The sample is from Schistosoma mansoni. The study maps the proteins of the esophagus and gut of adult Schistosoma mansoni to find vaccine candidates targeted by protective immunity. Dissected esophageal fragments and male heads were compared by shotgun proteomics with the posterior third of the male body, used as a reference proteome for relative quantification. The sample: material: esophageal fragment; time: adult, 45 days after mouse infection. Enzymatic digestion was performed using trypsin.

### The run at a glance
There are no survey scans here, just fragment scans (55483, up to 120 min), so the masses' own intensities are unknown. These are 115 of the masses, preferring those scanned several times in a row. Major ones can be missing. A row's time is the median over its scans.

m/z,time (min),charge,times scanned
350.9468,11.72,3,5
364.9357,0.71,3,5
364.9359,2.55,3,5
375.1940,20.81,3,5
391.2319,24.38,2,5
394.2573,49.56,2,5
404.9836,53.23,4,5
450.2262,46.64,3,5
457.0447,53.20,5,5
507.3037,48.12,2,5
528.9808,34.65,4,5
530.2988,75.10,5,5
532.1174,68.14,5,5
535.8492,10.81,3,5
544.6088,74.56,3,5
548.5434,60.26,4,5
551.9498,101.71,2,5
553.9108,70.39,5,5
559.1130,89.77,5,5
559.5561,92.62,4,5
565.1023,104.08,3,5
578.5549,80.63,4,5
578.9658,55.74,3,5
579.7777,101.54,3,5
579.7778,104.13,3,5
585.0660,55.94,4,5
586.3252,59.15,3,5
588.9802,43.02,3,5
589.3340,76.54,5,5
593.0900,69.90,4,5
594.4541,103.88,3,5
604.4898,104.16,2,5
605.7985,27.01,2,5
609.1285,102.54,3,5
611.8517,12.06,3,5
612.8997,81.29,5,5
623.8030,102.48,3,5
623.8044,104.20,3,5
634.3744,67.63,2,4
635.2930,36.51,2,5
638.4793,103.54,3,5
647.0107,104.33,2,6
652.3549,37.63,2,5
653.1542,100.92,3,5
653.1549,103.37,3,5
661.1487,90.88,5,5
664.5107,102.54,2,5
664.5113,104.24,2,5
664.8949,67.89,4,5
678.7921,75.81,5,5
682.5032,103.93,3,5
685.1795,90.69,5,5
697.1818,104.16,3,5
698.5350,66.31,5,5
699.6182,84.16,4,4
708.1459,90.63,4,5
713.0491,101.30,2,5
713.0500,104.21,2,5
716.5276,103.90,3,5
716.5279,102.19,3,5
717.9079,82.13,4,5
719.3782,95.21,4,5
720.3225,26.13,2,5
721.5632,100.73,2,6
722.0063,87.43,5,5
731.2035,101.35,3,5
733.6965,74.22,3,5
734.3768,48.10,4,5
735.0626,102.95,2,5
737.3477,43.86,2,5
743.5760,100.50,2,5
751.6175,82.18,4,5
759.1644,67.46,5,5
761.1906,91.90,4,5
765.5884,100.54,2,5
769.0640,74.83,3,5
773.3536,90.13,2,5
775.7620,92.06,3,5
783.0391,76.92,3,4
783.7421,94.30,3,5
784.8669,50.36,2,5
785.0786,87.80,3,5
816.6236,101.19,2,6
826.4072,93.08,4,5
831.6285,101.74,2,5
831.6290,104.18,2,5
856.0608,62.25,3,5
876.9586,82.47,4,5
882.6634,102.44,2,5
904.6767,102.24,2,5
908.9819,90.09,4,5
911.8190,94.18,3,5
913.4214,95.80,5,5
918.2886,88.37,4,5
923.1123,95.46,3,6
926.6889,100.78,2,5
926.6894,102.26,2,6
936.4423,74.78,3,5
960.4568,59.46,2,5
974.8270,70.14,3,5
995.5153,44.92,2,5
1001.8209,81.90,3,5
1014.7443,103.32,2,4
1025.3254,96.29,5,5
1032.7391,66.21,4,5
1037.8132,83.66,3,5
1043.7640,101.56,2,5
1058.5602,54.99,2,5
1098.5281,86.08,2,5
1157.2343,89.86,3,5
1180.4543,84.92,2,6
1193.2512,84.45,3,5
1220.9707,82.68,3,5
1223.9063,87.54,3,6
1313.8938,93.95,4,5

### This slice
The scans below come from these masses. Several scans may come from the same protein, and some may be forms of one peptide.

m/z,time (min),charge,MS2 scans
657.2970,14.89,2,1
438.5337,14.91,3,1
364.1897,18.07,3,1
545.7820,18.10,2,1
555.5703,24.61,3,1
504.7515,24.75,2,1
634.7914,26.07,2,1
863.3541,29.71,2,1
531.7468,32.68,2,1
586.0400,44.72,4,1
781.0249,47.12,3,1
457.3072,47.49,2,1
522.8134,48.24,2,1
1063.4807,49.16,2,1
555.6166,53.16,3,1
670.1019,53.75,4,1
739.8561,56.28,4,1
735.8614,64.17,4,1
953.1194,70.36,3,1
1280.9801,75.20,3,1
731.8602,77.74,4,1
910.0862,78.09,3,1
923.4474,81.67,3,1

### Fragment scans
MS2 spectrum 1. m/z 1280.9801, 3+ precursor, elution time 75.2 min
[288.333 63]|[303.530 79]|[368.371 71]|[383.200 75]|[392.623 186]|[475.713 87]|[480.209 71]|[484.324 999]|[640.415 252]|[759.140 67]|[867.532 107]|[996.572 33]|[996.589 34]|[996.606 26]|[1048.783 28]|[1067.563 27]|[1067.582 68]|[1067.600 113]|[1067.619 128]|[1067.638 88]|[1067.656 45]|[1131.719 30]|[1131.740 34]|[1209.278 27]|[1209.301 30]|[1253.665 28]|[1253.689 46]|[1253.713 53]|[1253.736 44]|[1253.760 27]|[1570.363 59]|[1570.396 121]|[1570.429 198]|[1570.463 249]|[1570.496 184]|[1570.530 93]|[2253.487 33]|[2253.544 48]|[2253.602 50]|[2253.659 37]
Proposed peptides:
1. VFATEFSSQLPGTNSSTLIQSDNYSVAENIGVPIVR - 60%
2. other - 40%
From: C2 domain-containing protein (A0A5K4F0M3), if the peptide is right
Peak identities:
| m/z | ion |
|---|---|
| 484.324 | y4 |
| 640.415 | y6 |
| 867.532 | y8 |
| 996.589 | y9 |
| 1067.619 | y10 |
| 1253.713 | y12 |

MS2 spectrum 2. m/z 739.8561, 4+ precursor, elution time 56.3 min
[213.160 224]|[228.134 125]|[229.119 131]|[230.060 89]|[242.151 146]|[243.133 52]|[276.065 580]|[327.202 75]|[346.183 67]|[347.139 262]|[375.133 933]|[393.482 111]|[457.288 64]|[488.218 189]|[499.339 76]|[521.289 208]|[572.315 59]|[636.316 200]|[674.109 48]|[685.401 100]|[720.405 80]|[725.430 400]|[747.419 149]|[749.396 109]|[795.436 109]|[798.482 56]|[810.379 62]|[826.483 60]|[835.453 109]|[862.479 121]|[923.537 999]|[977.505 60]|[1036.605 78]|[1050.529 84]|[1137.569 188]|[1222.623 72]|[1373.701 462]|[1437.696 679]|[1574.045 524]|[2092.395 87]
Proposed peptides:
1. IVC[Carbamidomethyl]DVIQAM[Oxidation]EDTKPFSEDLLDAM[Oxidation]KR - 90%
From: Putative trimeric G-protein alpha o subunit (A0A3Q0KCR4)
Peak identities:
| m/z | ion |
|---|---|
| 213.160 | b2 |
| 327.202 | int TKP |
| 347.139 | int QAM[Oxidation] |
| 375.133 | int VC[Carbamidomethyl]D |
| 457.288 | y4-CH4SO |
| 488.218 | b4 |
| 521.289 | y4 |
| 572.315 | y5-CH4SO |
| 636.316 | y5 |
| 685.401 | y6-CH4SO |
| 749.396 | y6 |
| 798.482 | y7-CH4SO |
| 862.479 | y7 |
| 977.505 | y8 |
| 1373.701 | y12-CH4SO |
| 1437.696 | y12 |

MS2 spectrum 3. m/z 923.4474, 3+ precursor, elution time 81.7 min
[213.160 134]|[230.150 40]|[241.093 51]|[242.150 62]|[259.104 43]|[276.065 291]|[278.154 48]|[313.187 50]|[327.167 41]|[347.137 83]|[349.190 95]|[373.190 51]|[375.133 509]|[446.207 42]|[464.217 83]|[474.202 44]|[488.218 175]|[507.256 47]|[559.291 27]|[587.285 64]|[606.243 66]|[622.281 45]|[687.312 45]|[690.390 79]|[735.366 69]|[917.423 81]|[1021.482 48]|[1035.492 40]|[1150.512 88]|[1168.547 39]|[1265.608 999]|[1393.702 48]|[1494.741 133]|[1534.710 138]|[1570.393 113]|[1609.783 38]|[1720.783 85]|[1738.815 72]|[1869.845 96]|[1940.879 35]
Proposed peptides:
1. IVC[Carbamidomethyl]DVIQAMEDTKPFSEDLLDAMK - 99%
From: Putative trimeric G-protein alpha o subunit (A0A3Q0KCR4)
Peak identities:
| m/z | ion |
|---|---|
| 213.160 | b2 |
| 230.150 | int TK |
| 242.150 | int IQ |
| 276.065 | int C[Carbamidomethyl]D |
| 278.154 | y2 |
| 313.187 | int IQA |
| 349.190 | y3 |
| 373.190 | b3 |
| 375.133 | int VC[Carbamidomethyl]D |
| 446.207 | y4-H2O |
| 464.217 | y4 |
| 474.202 | int VC[Carbamidomethyl]DV |
| 488.218 | b4 |
| 559.291 | y5-H2O |
| 587.285 | b5 |
| 690.390 | y6 |
| 1021.482 | y9 |
| 1168.547 | y10 |
| 1265.608 | y11 |
| 1393.702 | y12 |
| 1494.741 | y13 |
| 1609.783 | y14 |
| 1738.815 | y15 |
| 1869.845 | y16 |
| 1940.879 | y17 |
Probable co-eluting peptide: GNSIAPYTEDWPSTVDNWIDSSWK, charge 3, m/z 923.42; its peaks: b3 259.104, y4 507.256, y5 622.281, y6 735.366, y8 1035.492, y9 1150.512, y13 1534.710, y14 1720.783

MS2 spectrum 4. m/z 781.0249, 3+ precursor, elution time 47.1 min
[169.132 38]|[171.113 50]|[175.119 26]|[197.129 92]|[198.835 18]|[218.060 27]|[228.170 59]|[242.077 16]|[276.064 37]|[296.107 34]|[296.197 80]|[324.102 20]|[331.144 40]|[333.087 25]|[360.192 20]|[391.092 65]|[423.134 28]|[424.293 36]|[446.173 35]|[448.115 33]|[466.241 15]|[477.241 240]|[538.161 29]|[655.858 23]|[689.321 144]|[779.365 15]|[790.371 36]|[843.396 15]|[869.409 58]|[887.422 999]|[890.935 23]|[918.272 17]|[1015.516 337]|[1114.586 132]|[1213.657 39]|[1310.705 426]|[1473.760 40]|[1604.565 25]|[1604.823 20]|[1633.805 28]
Proposed peptides:
1. LGC[Carbamidomethyl]DDFC[Carbamidomethyl]YPVVKPTPDSGASR - 99%
From: Glutamate--cysteine ligase (A0A3Q0KCJ1)
Peak identities:
| m/z | ion |
|---|---|
| 169.132 | int PV-CO |
| 171.113 | b2 |
| 175.119 | y1 |
| 197.129 | int PV |
| 218.060 | int GC[Carbamidomethyl] |
| 228.170 | int VK |
| 276.064 | int C[Carbamidomethyl]D |
| 296.107 | int C[Carbamidomethyl]Y-CO |
| 296.197 | int PVV |
| 324.102 | int C[Carbamidomethyl]Y |
| 331.144 | b3 |
| 333.087 | int GC[Carbamidomethyl]D |
| 360.192 | int YPV |
| 391.092 | int C[Carbamidomethyl]DD |
| 423.134 | int DFC[Carbamidomethyl] |
| 424.293 | int PVVK |
| 446.173 | b4 |
| 448.115 | int GC[Carbamidomethyl]DD |
| 477.241 | y5 |
| 538.161 | int C[Carbamidomethyl]DDF |
| 655.858 | y13^2 |
| 689.321 | y7 |
| 790.371 | y8 |
| 869.409 | y9-H2O |
| 887.422 | y9 |
| 890.935 | y16^2 |
| 1015.516 | y10 |
| 1114.586 | y11 |
| 1213.657 | y12 |
| 1310.705 | y13 |
| 1473.760 | y14 |
| 1633.805 | y15 |

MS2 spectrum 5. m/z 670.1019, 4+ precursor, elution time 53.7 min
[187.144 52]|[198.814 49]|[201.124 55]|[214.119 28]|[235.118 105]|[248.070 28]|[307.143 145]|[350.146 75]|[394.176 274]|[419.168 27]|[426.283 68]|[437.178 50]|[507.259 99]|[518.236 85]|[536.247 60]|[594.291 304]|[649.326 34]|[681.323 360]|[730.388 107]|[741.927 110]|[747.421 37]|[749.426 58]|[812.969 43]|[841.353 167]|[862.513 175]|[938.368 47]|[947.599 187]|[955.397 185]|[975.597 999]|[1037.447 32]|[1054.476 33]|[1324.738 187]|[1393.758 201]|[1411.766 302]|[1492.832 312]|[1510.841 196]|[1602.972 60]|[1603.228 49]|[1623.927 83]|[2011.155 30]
Proposed peptides:
1. GVIRPPELLPHDSVIVNC[Carbamidomethyl]SSLSC[Carbamidomethyl]K - 99%
From: Glutamate--cysteine ligase (A0A3Q0KCJ1)
Peak identities:
| m/z | ion |
|---|---|
| 201.124 | int SL |
| 214.119 | int VN |
| 235.118 | int PH |
| 248.070 | int C[Carbamidomethyl]S |
| 307.143 | y2 |
| 350.146 | int PHD |
| 394.176 | y3 |
| 426.283 | b4 |
| 437.178 | int PHDS |
| 507.259 | y4 |
| 536.247 | int PHDSV |
| 594.291 | y5 |
| 649.326 | int PHDSVI |
| 681.323 | y6 |
| 749.426 | b7 |
| 841.353 | y7 |
| 862.513 | b8 |
| 938.368 | y8-NH3 |
| 947.599 | a9 |
| 955.397 | y8 |
| 975.597 | b9 |
| 1037.447 | y9-NH3 |
| 1324.738 | b12 |
| 1393.758 | b13-H2O |
| 1411.766 | b13 |
| 1492.832 | b14-H2O |
| 1510.841 | b14 |
| 1623.927 | b15 |

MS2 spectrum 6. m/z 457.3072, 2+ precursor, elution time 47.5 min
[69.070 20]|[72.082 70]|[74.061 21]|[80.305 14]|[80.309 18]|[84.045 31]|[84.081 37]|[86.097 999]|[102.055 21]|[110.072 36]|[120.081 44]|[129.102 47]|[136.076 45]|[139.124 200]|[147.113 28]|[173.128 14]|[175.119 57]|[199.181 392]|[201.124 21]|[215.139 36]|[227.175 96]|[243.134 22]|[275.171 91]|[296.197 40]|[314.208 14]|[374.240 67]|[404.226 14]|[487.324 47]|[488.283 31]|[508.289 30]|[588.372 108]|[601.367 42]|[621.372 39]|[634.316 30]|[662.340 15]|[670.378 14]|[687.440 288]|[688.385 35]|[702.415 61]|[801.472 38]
Proposed peptides:
1. LIVTLVGAK - 99%
From: C2 domain-containing protein (A0A5K4F0M3)
Peak identities:
| m/z | ion |
|---|---|
| 72.082 | Imm-V |
| 74.061 | Imm-T |
| 84.081 | Imm-K-NH3 |
| 86.097 | Imm-L/I |
| 129.102 | y1-H2O |
| 147.113 | y1 |
| 199.181 | a2 |
| 201.124 | y2-NH3 |
| 215.139 | int TL |
| 227.175 | b2 |
| 275.171 | y3 |
| 296.197 | int IVT-H2O |
| 314.208 | int IVT |
| 374.240 | y4 |
| 487.324 | y5 |
| 588.372 | y6 |
| 687.440 | y7 |

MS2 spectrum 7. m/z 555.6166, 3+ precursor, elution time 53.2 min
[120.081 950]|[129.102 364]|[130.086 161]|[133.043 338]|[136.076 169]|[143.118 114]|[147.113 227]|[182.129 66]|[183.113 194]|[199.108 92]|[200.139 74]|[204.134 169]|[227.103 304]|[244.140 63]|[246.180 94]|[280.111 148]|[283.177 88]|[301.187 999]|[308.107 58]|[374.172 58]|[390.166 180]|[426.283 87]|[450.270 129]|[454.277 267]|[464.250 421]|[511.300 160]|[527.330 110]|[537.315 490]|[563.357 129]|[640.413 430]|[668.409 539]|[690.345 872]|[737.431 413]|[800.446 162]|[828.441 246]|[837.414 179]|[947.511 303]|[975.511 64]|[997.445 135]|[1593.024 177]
Proposed peptides:
1. RSPLTIC[Carbamidomethyl]FPEYPGK - 90%
From: Putative trimeric G-protein alpha o subunit (A0A3Q0KCR4)
Peak identities:
| m/z | ion |
|---|---|
| 120.081 | Imm-F |
| 129.102 | y1-H2O |
| 130.086 | y1-NH3 |
| 133.043 | Imm-C(cam) |
| 136.076 | Imm-Y |
| 147.113 | y1 |
| 199.108 | int PE-CO |
| 204.134 | y2 |
| 227.103 | int PE |
| 244.140 | b2 |
| 280.111 | int C[Carbamidomethyl]F-CO |
| 283.177 | y3-H2O |
| 301.187 | y3 |
| 308.107 | int C[Carbamidomethyl]F |
| 374.172 | int FPE |
| 390.166 | int PEY |
| 426.283 | a4 |
| 454.277 | b4 |
| 464.250 | y4 |
| 537.315 | b5-H2O |
| 640.413 | a6 |
| 668.409 | b6 |
| 690.345 | y6 |
| 800.446 | a7 |
| 828.441 | b7 |
| 837.414 | y7 |
| 947.511 | a8 |
| 975.511 | b8 |
| 997.445 | y8 |

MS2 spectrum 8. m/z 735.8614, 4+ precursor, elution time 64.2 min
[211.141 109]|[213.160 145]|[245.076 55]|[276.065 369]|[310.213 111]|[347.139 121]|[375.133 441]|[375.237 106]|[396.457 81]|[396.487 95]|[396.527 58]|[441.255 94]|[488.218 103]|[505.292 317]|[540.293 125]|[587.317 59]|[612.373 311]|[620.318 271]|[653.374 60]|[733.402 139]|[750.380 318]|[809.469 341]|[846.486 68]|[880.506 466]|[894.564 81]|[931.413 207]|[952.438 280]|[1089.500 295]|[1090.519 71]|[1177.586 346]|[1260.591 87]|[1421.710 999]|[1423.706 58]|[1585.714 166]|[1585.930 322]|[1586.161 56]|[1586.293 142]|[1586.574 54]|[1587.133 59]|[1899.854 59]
Relative to scan 2, this peptide measures about 15.98 Da lighter. The peaks in common include scan 2's b2 and b4. Shifted by that mass: scan 2's y6 to 733.402, y7 to 846.486, y12 to 1421.710.
Proposed peptides:
1. IVC[Carbamidomethyl]DVIQAM[Oxidation]EDTKPFSEDLLDAMKR - 90%
From: Putative trimeric G-protein alpha o subunit (A0A3Q0KCR4)
Peak identities:
| m/z | ion |
|---|---|
| 213.160 | b2 |
| 347.139 | int QAM[Oxidation] |
| 375.133 | int VC[Carbamidomethyl]D |
| 488.218 | b4 |
| 505.292 | y4 |
| 620.318 | y5 |
| 733.402 | y6 |
| 846.486 | y7 |
| 1177.586 | y10 |
| 1421.710 | y12 |

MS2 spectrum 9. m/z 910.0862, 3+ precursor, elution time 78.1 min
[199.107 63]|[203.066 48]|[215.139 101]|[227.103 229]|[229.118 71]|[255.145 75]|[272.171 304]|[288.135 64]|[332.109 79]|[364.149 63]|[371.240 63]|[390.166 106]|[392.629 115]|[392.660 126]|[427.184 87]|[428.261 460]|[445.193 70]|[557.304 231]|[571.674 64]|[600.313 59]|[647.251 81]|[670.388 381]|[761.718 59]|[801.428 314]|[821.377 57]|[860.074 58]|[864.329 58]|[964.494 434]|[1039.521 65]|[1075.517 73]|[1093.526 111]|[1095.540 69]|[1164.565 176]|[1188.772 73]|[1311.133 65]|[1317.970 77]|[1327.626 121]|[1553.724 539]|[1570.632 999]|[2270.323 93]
Proposed peptides:
1. SDISDEITWQPEYAEYMIEGVPR - 99%
From: Glutamate--cysteine ligase (A0A3Q0KCJ1)
Peak identities:
| m/z | ion |
|---|---|
| 199.107 | int PE-CO |
| 203.066 | b2 |
| 215.139 | int IT |
| 227.103 | int PE |
| 229.118 | int DI |
| 255.145 | y2-NH3 |
| 272.171 | y2 |
| 288.135 | int TW |
| 332.109 | int SDE |
| 364.149 | int EYA |
| 371.240 | y3 |
| 390.166 | int PEY |
| 428.261 | y4 |
| 445.193 | int ISDE |
| 557.304 | y5 |
| 647.251 | b6 |
| 670.388 | y6 |
| 801.428 | y7 |
| 964.494 | y8 |
| 1075.517 | y9-H2O |
| 1093.526 | y9 |
| 1164.565 | y10 |
| 1327.626 | y11 |
| 1553.724 | y13 |

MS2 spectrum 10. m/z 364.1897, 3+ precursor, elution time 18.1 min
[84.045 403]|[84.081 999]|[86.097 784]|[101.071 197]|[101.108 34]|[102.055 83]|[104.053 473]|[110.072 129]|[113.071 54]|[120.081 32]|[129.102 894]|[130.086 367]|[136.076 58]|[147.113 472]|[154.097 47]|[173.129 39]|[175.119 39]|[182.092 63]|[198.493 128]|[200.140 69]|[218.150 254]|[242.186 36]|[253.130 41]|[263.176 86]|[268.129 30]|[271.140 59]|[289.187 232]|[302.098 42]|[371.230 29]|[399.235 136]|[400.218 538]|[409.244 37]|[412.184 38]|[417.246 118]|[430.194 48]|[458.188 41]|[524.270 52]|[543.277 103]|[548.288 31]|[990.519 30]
Proposed peptides:
1. LKEDGMQAAK - 99%
From: Putative trimeric G-protein alpha o subunit (A0A3Q0KCR4)
Peak identities:
| m/z | ion |
|---|---|
| 84.045 | Imm-E-H2O |
| 84.081 | Imm-K-NH3 |
| 86.097 | Imm-L/I |
| 101.071 | Imm-Q |
| 101.108 | Imm-K |
| 102.055 | Imm-E |
| 104.053 | Imm-M |
| 129.102 | y1-H2O |
| 130.086 | y1-NH3 |
| 147.113 | y1 |
| 200.140 | y2-H2O |
| 218.150 | y2 |
| 242.186 | b2 |
| 271.140 | int QAA |
| 289.187 | y3 |
| 302.098 | int EDG |
| 371.230 | b3 |
| 399.235 | y4-H2O |
| 400.218 | y4-NH3 |
| 417.246 | y4 |
| 430.194 | int KEDG |
| 543.277 | b5 |
| 548.288 | y5 |

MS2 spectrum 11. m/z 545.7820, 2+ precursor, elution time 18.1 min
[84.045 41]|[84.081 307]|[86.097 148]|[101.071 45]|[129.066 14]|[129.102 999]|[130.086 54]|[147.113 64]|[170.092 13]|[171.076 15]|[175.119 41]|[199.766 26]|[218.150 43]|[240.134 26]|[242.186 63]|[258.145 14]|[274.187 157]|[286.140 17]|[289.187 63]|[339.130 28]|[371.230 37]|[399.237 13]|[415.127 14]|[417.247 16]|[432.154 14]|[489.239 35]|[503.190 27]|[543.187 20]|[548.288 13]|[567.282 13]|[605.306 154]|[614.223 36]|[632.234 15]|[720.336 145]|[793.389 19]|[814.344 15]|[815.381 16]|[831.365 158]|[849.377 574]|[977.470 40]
The same neutral mass as scan 10, in a different charge state and at about the same time. Recurring here: that scan's b2, b3, y1, y2, y3, y4 and y5.
Proposed peptides:
1. LKEDGMQAAK - 99%
From: Putative trimeric G-protein alpha o subunit (A0A3Q0KCR4)
Peak identities:
| m/z | ion |
|---|---|
| 84.045 | Imm-E-H2O |
| 84.081 | Imm-K-NH3 |
| 86.097 | Imm-L/I |
| 101.071 | Imm-Q |
| 129.102 | y1-H2O |
| 130.086 | y1-NH3 |
| 147.113 | y1 |
| 218.150 | y2 |
| 240.134 | int KE-H2O |
| 242.186 | b2 |
| 258.145 | int KE |
| 289.187 | y3 |
| 371.230 | b3 |
| 399.237 | y4-H2O |
| 417.247 | y4 |
| 432.154 | int DGMQ |
| 489.239 | y9^2 |
| 548.288 | y5 |
| 605.306 | y6 |
| 720.336 | y7 |
| 831.365 | y8-H2O |
| 849.377 | y8 |
| 977.470 | y9 |

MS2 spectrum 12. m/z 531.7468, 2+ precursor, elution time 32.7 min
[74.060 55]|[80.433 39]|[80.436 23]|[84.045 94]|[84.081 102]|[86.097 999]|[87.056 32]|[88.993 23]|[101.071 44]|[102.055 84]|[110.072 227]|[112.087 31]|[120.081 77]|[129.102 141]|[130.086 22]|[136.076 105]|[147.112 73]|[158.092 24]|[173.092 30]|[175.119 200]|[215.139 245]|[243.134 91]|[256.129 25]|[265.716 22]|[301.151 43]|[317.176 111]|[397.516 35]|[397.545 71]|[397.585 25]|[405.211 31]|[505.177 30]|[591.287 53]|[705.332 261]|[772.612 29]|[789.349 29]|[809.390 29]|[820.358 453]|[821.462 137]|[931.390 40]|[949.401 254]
Proposed peptides:
1. IEDNWTER - 99%
From: C2 domain-containing protein (A0A5K4F0M3)
Peak identities:
| m/z | ion |
|---|---|
| 74.060 | Imm-T |
| 84.045 | Imm-E-H2O |
| 86.097 | Imm-L/I |
| 87.056 | Imm-N |
| 102.055 | Imm-E |
| 112.087 | Imm-R-NH3 |
| 158.092 | y1-NH3 |
| 175.119 | y1 |
| 215.139 | a2 |
| 243.134 | b2 |
| 405.211 | y3 |
| 591.287 | y4 |
| 705.332 | y5 |
| 820.358 | y6 |
| 931.390 | y7-H2O |
| 949.401 | y7 |

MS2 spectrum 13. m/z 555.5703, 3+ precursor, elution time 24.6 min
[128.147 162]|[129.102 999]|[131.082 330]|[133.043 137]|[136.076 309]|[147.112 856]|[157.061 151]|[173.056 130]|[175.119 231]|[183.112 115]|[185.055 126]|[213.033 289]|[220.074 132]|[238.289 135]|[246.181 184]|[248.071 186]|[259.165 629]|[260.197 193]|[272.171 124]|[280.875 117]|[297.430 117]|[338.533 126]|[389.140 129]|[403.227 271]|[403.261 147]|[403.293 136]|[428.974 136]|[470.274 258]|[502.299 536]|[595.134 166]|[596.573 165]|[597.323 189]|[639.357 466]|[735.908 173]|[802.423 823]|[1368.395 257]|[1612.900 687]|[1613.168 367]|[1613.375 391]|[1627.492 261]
Proposed peptides:
1. SC[Carbamidomethyl]GDDDNVYHNQIK - 90%
From: C2 domain-containing protein (A0A5K4F0M3)
Peak identities:
| m/z | ion |
|---|---|
| 129.102 | y1-H2O |
| 133.043 | Imm-C(cam) |
| 136.076 | Imm-Y |
| 147.112 | y1 |
| 220.074 | a2 |
| 248.071 | b2 |
| 260.197 | y2 |
| 502.299 | y4 |
| 639.357 | y5 |
| 802.423 | y6 |

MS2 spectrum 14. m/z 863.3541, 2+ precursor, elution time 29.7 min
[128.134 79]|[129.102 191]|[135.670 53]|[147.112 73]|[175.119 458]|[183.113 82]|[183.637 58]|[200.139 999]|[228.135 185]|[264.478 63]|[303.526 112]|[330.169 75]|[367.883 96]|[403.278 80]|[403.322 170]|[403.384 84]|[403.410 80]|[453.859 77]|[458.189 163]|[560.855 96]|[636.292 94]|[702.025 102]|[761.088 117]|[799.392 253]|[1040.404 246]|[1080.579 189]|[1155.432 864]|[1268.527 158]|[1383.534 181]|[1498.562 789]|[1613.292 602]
Proposed peptides:
1. NIDDIDC[Carbamidomethyl]NNSTSSDR - 90%
From: C2 domain-containing protein (A0A5K4F0M3)
Peak identities:
| m/z | ion |
|---|---|
| 175.119 | y1 |
| 200.139 | a2 |
| 228.135 | b2 |
| 458.189 | b4 |
| 1040.404 | y9 |
| 1155.432 | y10 |
| 1268.527 | y11 |
| 1383.534 | y12 |
| 1498.562 | y13 |

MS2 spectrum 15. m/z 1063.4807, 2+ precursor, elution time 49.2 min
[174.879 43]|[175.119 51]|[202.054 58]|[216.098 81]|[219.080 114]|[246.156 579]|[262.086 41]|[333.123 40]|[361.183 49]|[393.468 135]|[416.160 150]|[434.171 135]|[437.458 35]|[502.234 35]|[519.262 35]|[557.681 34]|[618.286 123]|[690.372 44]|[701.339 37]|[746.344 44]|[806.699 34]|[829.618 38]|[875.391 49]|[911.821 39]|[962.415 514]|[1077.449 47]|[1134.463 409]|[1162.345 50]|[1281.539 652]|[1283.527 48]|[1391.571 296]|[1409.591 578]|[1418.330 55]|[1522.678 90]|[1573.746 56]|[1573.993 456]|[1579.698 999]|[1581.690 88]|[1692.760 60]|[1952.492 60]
Proposed peptides:
1. AM[Oxidation]NTLGIQFGDSEQGAEDAR - 99%
From: Putative trimeric G-protein alpha o subunit (A0A3Q0KCR4)
Peak identities:
| m/z | ion |
|---|---|
| 175.119 | y1 |
| 216.098 | int NT |
| 219.080 | b2 |
| 246.156 | y2 |
| 262.086 | int M[Oxidation]N |
| 333.123 | b3 |
| 361.183 | y3 |
| 416.160 | b4-H2O |
| 434.171 | b4 |
| 618.286 | y6 |
| 746.344 | y7 |
| 875.391 | y8 |
| 962.415 | y9 |
| 1077.449 | y10 |
| 1134.463 | y11 |
| 1281.539 | y12 |
| 1391.571 | y13-H2O |
| 1409.591 | y13 |
| 1522.678 | y14 |
| 1579.698 | y15 |

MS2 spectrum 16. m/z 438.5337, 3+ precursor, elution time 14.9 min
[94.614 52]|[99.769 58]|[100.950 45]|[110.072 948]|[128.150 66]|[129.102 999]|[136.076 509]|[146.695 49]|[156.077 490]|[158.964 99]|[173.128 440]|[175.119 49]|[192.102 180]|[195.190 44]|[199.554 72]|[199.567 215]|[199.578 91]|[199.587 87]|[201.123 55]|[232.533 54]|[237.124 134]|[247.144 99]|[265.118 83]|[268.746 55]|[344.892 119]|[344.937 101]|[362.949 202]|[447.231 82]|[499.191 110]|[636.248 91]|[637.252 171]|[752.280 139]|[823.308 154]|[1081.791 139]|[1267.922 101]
Proposed peptides:
1. KYTVADHNNDH - 90%
From: Glutamate--cysteine ligase (A0A3Q0KCJ1)
Peak identities:
| m/z | ion |
|---|---|
| 110.072 | Imm-H |
| 136.076 | Imm-Y |
| 156.077 | y1 |
| 499.191 | y4 |
| 636.248 | y5 |

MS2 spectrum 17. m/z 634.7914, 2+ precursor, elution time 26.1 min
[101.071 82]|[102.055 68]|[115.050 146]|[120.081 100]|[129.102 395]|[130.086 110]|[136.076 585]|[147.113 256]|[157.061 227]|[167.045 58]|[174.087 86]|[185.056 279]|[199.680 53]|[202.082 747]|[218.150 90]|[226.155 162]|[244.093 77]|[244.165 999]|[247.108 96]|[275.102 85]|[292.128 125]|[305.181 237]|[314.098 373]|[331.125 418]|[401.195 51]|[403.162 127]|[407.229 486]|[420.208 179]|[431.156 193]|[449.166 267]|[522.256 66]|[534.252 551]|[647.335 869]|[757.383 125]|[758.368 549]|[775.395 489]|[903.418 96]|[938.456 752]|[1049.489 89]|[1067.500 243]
Proposed peptides:
1. SNEYQLNDSAK - 99%
From: Putative trimeric G-protein alpha o subunit (A0A3Q0KCR4)
Peak identities:
| m/z | ion |
|---|---|
| 101.071 | Imm-Q |
| 102.055 | Imm-E |
| 129.102 | y1-H2O |
| 130.086 | y1-NH3 |
| 136.076 | Imm-Y |
| 147.113 | y1 |
| 174.087 | a2 |
| 185.056 | b2-NH3 |
| 202.082 | b2 |
| 218.150 | y2 |
| 244.093 | int NE |
| 292.128 | int YQ |
| 305.181 | y3 |
| 314.098 | b3-NH3 |
| 331.125 | b3 |
| 420.208 | y4 |
| 534.252 | y5 |
| 647.335 | y6 |
| 757.383 | y7-H2O |
| 758.368 | y7-NH3 |
| 775.395 | y7 |
| 938.456 | y8 |
| 1049.489 | y9-H2O |
| 1067.500 | y9 |

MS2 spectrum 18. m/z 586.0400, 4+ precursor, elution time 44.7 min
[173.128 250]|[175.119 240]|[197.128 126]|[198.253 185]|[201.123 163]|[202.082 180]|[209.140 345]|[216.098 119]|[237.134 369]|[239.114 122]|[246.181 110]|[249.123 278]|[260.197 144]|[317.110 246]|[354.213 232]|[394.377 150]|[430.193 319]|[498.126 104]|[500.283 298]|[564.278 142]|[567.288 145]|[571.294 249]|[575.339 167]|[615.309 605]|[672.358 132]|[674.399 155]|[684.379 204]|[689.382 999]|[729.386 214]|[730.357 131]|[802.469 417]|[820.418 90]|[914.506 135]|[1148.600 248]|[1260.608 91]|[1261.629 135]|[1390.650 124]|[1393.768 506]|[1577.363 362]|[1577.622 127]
Proposed peptides:
1. HTDYKNDSYISSQINSDIIK - 90%
From: Glutamate--cysteine ligase (A0A3Q0KCJ1)
Peak identities:
| m/z | ion |
|---|---|
| 239.114 | b2 |
| 260.197 | y2 |
| 317.110 | int NDS |
| 430.193 | int INSD |
| 575.339 | y5 |
| 672.358 | y6-NH3 |
| 689.382 | y6 |
| 802.469 | y7 |

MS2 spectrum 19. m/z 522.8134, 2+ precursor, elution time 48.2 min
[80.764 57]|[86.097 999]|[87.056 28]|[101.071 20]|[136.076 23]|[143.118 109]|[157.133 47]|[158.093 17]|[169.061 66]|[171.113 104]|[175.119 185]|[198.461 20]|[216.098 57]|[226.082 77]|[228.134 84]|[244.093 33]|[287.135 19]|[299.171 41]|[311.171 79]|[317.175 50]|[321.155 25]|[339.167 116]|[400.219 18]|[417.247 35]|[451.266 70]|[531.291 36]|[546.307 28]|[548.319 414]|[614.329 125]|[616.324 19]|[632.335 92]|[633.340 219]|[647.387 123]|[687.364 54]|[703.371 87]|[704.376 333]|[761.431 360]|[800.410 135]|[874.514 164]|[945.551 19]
Proposed peptides:
1. VAINVPIYR - 99%
From: Glutamate--cysteine ligase (A0A3Q0KCJ1)
Peak identities:
| m/z | ion |
|---|---|
| 86.097 | Imm-L/I |
| 87.056 | Imm-N |
| 136.076 | Imm-Y |
| 143.118 | a2 |
| 158.093 | y1-NH3 |
| 171.113 | b2 |
| 175.119 | y1 |
| 228.134 | int IN |
| 299.171 | int AIN |
| 311.171 | int NVP |
| 321.155 | y2-NH3 |
| 451.266 | y3 |
| 531.291 | y4-NH3 |
| 548.319 | y4 |
| 647.387 | y5 |
| 761.431 | y6 |
| 874.514 | y7 |
| 945.551 | y8 |

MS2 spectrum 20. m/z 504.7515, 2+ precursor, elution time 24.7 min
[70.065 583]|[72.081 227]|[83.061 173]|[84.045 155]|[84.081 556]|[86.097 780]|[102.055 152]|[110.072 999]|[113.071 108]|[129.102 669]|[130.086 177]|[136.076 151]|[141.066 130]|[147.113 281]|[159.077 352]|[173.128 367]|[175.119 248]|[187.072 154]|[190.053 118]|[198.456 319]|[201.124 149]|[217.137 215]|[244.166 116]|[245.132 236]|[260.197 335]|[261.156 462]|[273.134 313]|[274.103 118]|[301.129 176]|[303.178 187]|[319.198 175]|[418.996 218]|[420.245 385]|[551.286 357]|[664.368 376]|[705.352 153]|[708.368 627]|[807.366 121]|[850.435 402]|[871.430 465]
Proposed peptides:
1. ASGELMTTAK - 90%
From: Glutamate--cysteine ligase (A0A3Q0KCJ1)
Peak identities:
| m/z | ion |
|---|---|
| 84.045 | Imm-E-H2O |
| 84.081 | Imm-K-NH3 |
| 86.097 | Imm-L/I |
| 102.055 | Imm-E |
| 129.102 | y1-H2O |
| 130.086 | y1-NH3 |
| 141.066 | b2-H2O |
| 147.113 | y1 |
| 159.077 | b2 |
| 201.124 | y2-NH3 |
| 274.103 | int SGE |
| 319.198 | y3 |
| 420.245 | y4 |
| 551.286 | y5 |
| 664.368 | y6 |
| 850.435 | y8 |

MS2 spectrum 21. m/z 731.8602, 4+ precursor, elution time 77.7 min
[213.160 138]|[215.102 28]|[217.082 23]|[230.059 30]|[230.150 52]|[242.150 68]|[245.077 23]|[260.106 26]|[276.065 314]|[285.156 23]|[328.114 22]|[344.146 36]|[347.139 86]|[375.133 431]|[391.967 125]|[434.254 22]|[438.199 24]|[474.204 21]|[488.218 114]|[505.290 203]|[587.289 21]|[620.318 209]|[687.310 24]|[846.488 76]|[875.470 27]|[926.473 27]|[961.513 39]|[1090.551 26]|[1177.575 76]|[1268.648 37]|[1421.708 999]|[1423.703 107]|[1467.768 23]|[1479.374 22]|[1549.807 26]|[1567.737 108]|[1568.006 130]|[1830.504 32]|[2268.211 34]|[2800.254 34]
Compared with scan 8, this peptide measures about 16.00 Da lighter. Shared peaks include scan 8's b2, b4, y4, y5, y7, y10 and y12.
Proposed peptides:
1. IVC[Carbamidomethyl]DVIQAMEDTKPFSEDLLDAMKR - 99%
From: Putative trimeric G-protein alpha o subunit (A0A3Q0KCR4)
Peak identities:
| m/z | ion |
|---|---|
| 213.160 | b2 |
| 215.102 | int DV |
| 217.082 | int DT |
| 230.150 | int TK |
| 242.150 | int IQ |
| 245.077 | int ED |
| 260.106 | int VC[Carbamidomethyl] |
| 276.065 | int C[Carbamidomethyl]D |
| 375.133 | int VC[Carbamidomethyl]D |
| 434.254 | y3 |
| 474.204 | int VC[Carbamidomethyl]DV |
| 488.218 | b4 |
| 505.290 | y4 |
| 587.289 | b5 |
| 620.318 | y5 |
| 846.488 | y7 |
| 961.513 | y8 |
| 1090.551 | y9 |
| 1177.575 | y10 |
| 1421.708 | y12 |
| 1549.807 | y13 |

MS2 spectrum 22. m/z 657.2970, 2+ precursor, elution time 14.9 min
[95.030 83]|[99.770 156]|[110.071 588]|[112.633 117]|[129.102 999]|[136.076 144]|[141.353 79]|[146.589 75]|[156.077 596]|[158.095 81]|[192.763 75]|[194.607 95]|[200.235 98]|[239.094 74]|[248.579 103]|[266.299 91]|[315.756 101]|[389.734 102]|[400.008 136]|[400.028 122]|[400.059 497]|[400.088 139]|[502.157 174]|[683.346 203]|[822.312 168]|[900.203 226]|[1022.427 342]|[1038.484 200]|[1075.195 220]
Proposed peptides:
1. KYTVADHNNDH - 90%
From: Glutamate--cysteine ligase (A0A3Q0KCJ1)
Peak identities:
| m/z | ion |
|---|---|
| 110.071 | Imm-H |
| 136.076 | Imm-Y |
| 156.077 | y1 |
| 822.312 | y7 |
| 1022.427 | y9 |

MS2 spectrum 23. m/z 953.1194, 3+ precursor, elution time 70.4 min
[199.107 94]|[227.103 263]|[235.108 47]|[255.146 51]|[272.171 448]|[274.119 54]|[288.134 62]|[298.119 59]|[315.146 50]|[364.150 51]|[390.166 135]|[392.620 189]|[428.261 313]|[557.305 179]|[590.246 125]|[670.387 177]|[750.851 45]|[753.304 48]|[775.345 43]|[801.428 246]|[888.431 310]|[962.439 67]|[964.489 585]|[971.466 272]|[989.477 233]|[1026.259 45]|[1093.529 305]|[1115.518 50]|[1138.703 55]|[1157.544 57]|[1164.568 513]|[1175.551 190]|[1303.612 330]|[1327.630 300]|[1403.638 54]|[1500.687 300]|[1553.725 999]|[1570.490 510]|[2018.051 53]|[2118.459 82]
Proposed peptides:
1. KSDISDEITWQPEYAEYMIEGVPR picked at isotope +1 - 99%
From: Glutamate--cysteine ligase (A0A3Q0KCJ1)
Peak identities:
| m/z | ion |
|---|---|
| 199.107 | b2-NH3 |
| 227.103 | int PE |
| 235.108 | int YA |
| 255.146 | y2-NH3 |
| 272.171 | y2 |
| 288.134 | int TW |
| 315.146 | int WQ |
| 364.150 | int EYA |
| 390.166 | int PEY |
| 428.261 | y4 |
| 557.305 | y5 |
| 590.246 | int PEYAE |
| 670.387 | y6 |
| 753.304 | int PEYAEY |
| 775.345 | b7 |
| 801.428 | y7 |
| 888.431 | b8 |
| 964.489 | y8 |
| 971.466 | b9-H2O |
| 989.477 | b9 |
| 1093.529 | y9 |
| 1157.544 | b10-H2O |
| 1164.568 | y10 |
| 1175.551 | b10 |
| 1303.612 | b11 |
| 1327.630 | y11 |
| 1553.725 | y13 |

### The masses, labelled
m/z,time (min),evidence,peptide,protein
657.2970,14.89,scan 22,KYTVADHNNDH,Glutamate--cysteine ligase (A0A3Q0KCJ1)
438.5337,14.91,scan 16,KYTVADHNNDH,Glutamate--cysteine ligase (A0A3Q0KCJ1)
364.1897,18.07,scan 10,LKEDGMQAAK,Putative trimeric G-protein alpha o subunit (A0A3Q0KCR4)
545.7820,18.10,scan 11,LKEDGMQAAK,Putative trimeric G-protein alpha o subunit (A0A3Q0KCR4)
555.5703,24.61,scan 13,SC[Carbamidomethyl]GDDDNVYHNQIK,C2 domain-containing protein (A0A5K4F0M3)
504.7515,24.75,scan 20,ASGELMTTAK,Glutamate--cysteine ligase (A0A3Q0KCJ1)
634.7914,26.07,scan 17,SNEYQLNDSAK,Putative trimeric G-protein alpha o subunit (A0A3Q0KCR4)
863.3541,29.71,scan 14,NIDDIDC[Carbamidomethyl]NNSTSSDR,C2 domain-containing protein (A0A5K4F0M3)
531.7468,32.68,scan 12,IEDNWTER,C2 domain-containing protein (A0A5K4F0M3)
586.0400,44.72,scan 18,HTDYKNDSYISSQINSDIIK,Glutamate--cysteine ligase (A0A3Q0KCJ1)
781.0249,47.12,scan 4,LGC[Carbamidomethyl]DDFC[Carbamidomethyl]YPVVKPTPDSGASR,Glutamate--cysteine ligase (A0A3Q0KCJ1)
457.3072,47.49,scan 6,LIVTLVGAK,C2 domain-containing protein (A0A5K4F0M3)
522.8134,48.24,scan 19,VAINVPIYR,Glutamate--cysteine ligase (A0A3Q0KCJ1)
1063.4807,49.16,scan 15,AM[Oxidation]NTLGIQFGDSEQGAEDAR,Putative trimeric G-protein alpha o subunit (A0A3Q0KCR4)
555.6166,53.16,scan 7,RSPLTIC[Carbamidomethyl]FPEYPGK,Putative trimeric G-protein alpha o subunit (A0A3Q0KCR4)
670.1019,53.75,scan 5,GVIRPPELLPHDSVIVNC[Carbamidomethyl]SSLSC[Carbamidomethyl]K,Glutamate--cysteine ligase (A0A3Q0KCJ1)
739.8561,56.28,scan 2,IVC[Carbamidomethyl]DVIQAM[Oxidation]EDTKPFSEDLLDAM[Oxidation]KR,Putative trimeric G-protein alpha o subunit (A0A3Q0KCR4)
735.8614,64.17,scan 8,IVC[Carbamidomethyl]DVIQAM[Oxidation]EDTKPFSEDLLDAMKR,Putative trimeric G-protein alpha o subunit (A0A3Q0KCR4)
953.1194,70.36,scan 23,KSDISDEITWQPEYAEYMIEGVPR picked at isotope +1,Glutamate--cysteine ligase (A0A3Q0KCJ1)
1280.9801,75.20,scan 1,VFATEFSSQLPGTNSSTLIQSDNYSVAENIGVPIVR (uncertain),"C2 domain-containing protein (A0A5K4F0M3), if the peptide is right"
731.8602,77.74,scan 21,IVC[Carbamidomethyl]DVIQAMEDTKPFSEDLLDAMKR,Putative trimeric G-protein alpha o subunit (A0A3Q0KCR4)
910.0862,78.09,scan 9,SDISDEITWQPEYAEYMIEGVPR,Glutamate--cysteine ligase (A0A3Q0KCJ1)
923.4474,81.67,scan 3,IVC[Carbamidomethyl]DVIQAMEDTKPFSEDLLDAMK,Putative trimeric G-protein alpha o subunit (A0A3Q0KCR4)

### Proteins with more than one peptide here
- Scans 2, 3, 7, 8, 10, 11, 15, 17 and 21: 6 peptides of Putative trimeric G-protein alpha o subunit (A0A3Q0KCR4). These scans cover residues 23-32, 87-131, 145-155 and 282-295 of its 355 residues.
- Scans 4, 5, 9, 16, 18, 19, 20, 22 and 23: 8 peptides of Glutamate--cysteine ligase (A0A3Q0KCJ1). These scans cover residues 82-105, 148-168, 199-207, 605-614, 623-642, 650-673 and 686-696 of its 696 residues.
- Scans 6, 12, 13 and 14: 4 peptides of C2 domain-containing protein (A0A5K4F0M3). These scans cover residues 10-24, 119-132, 497-504 and 560-568 of its 1202 residues. Scan 1 may belong here too.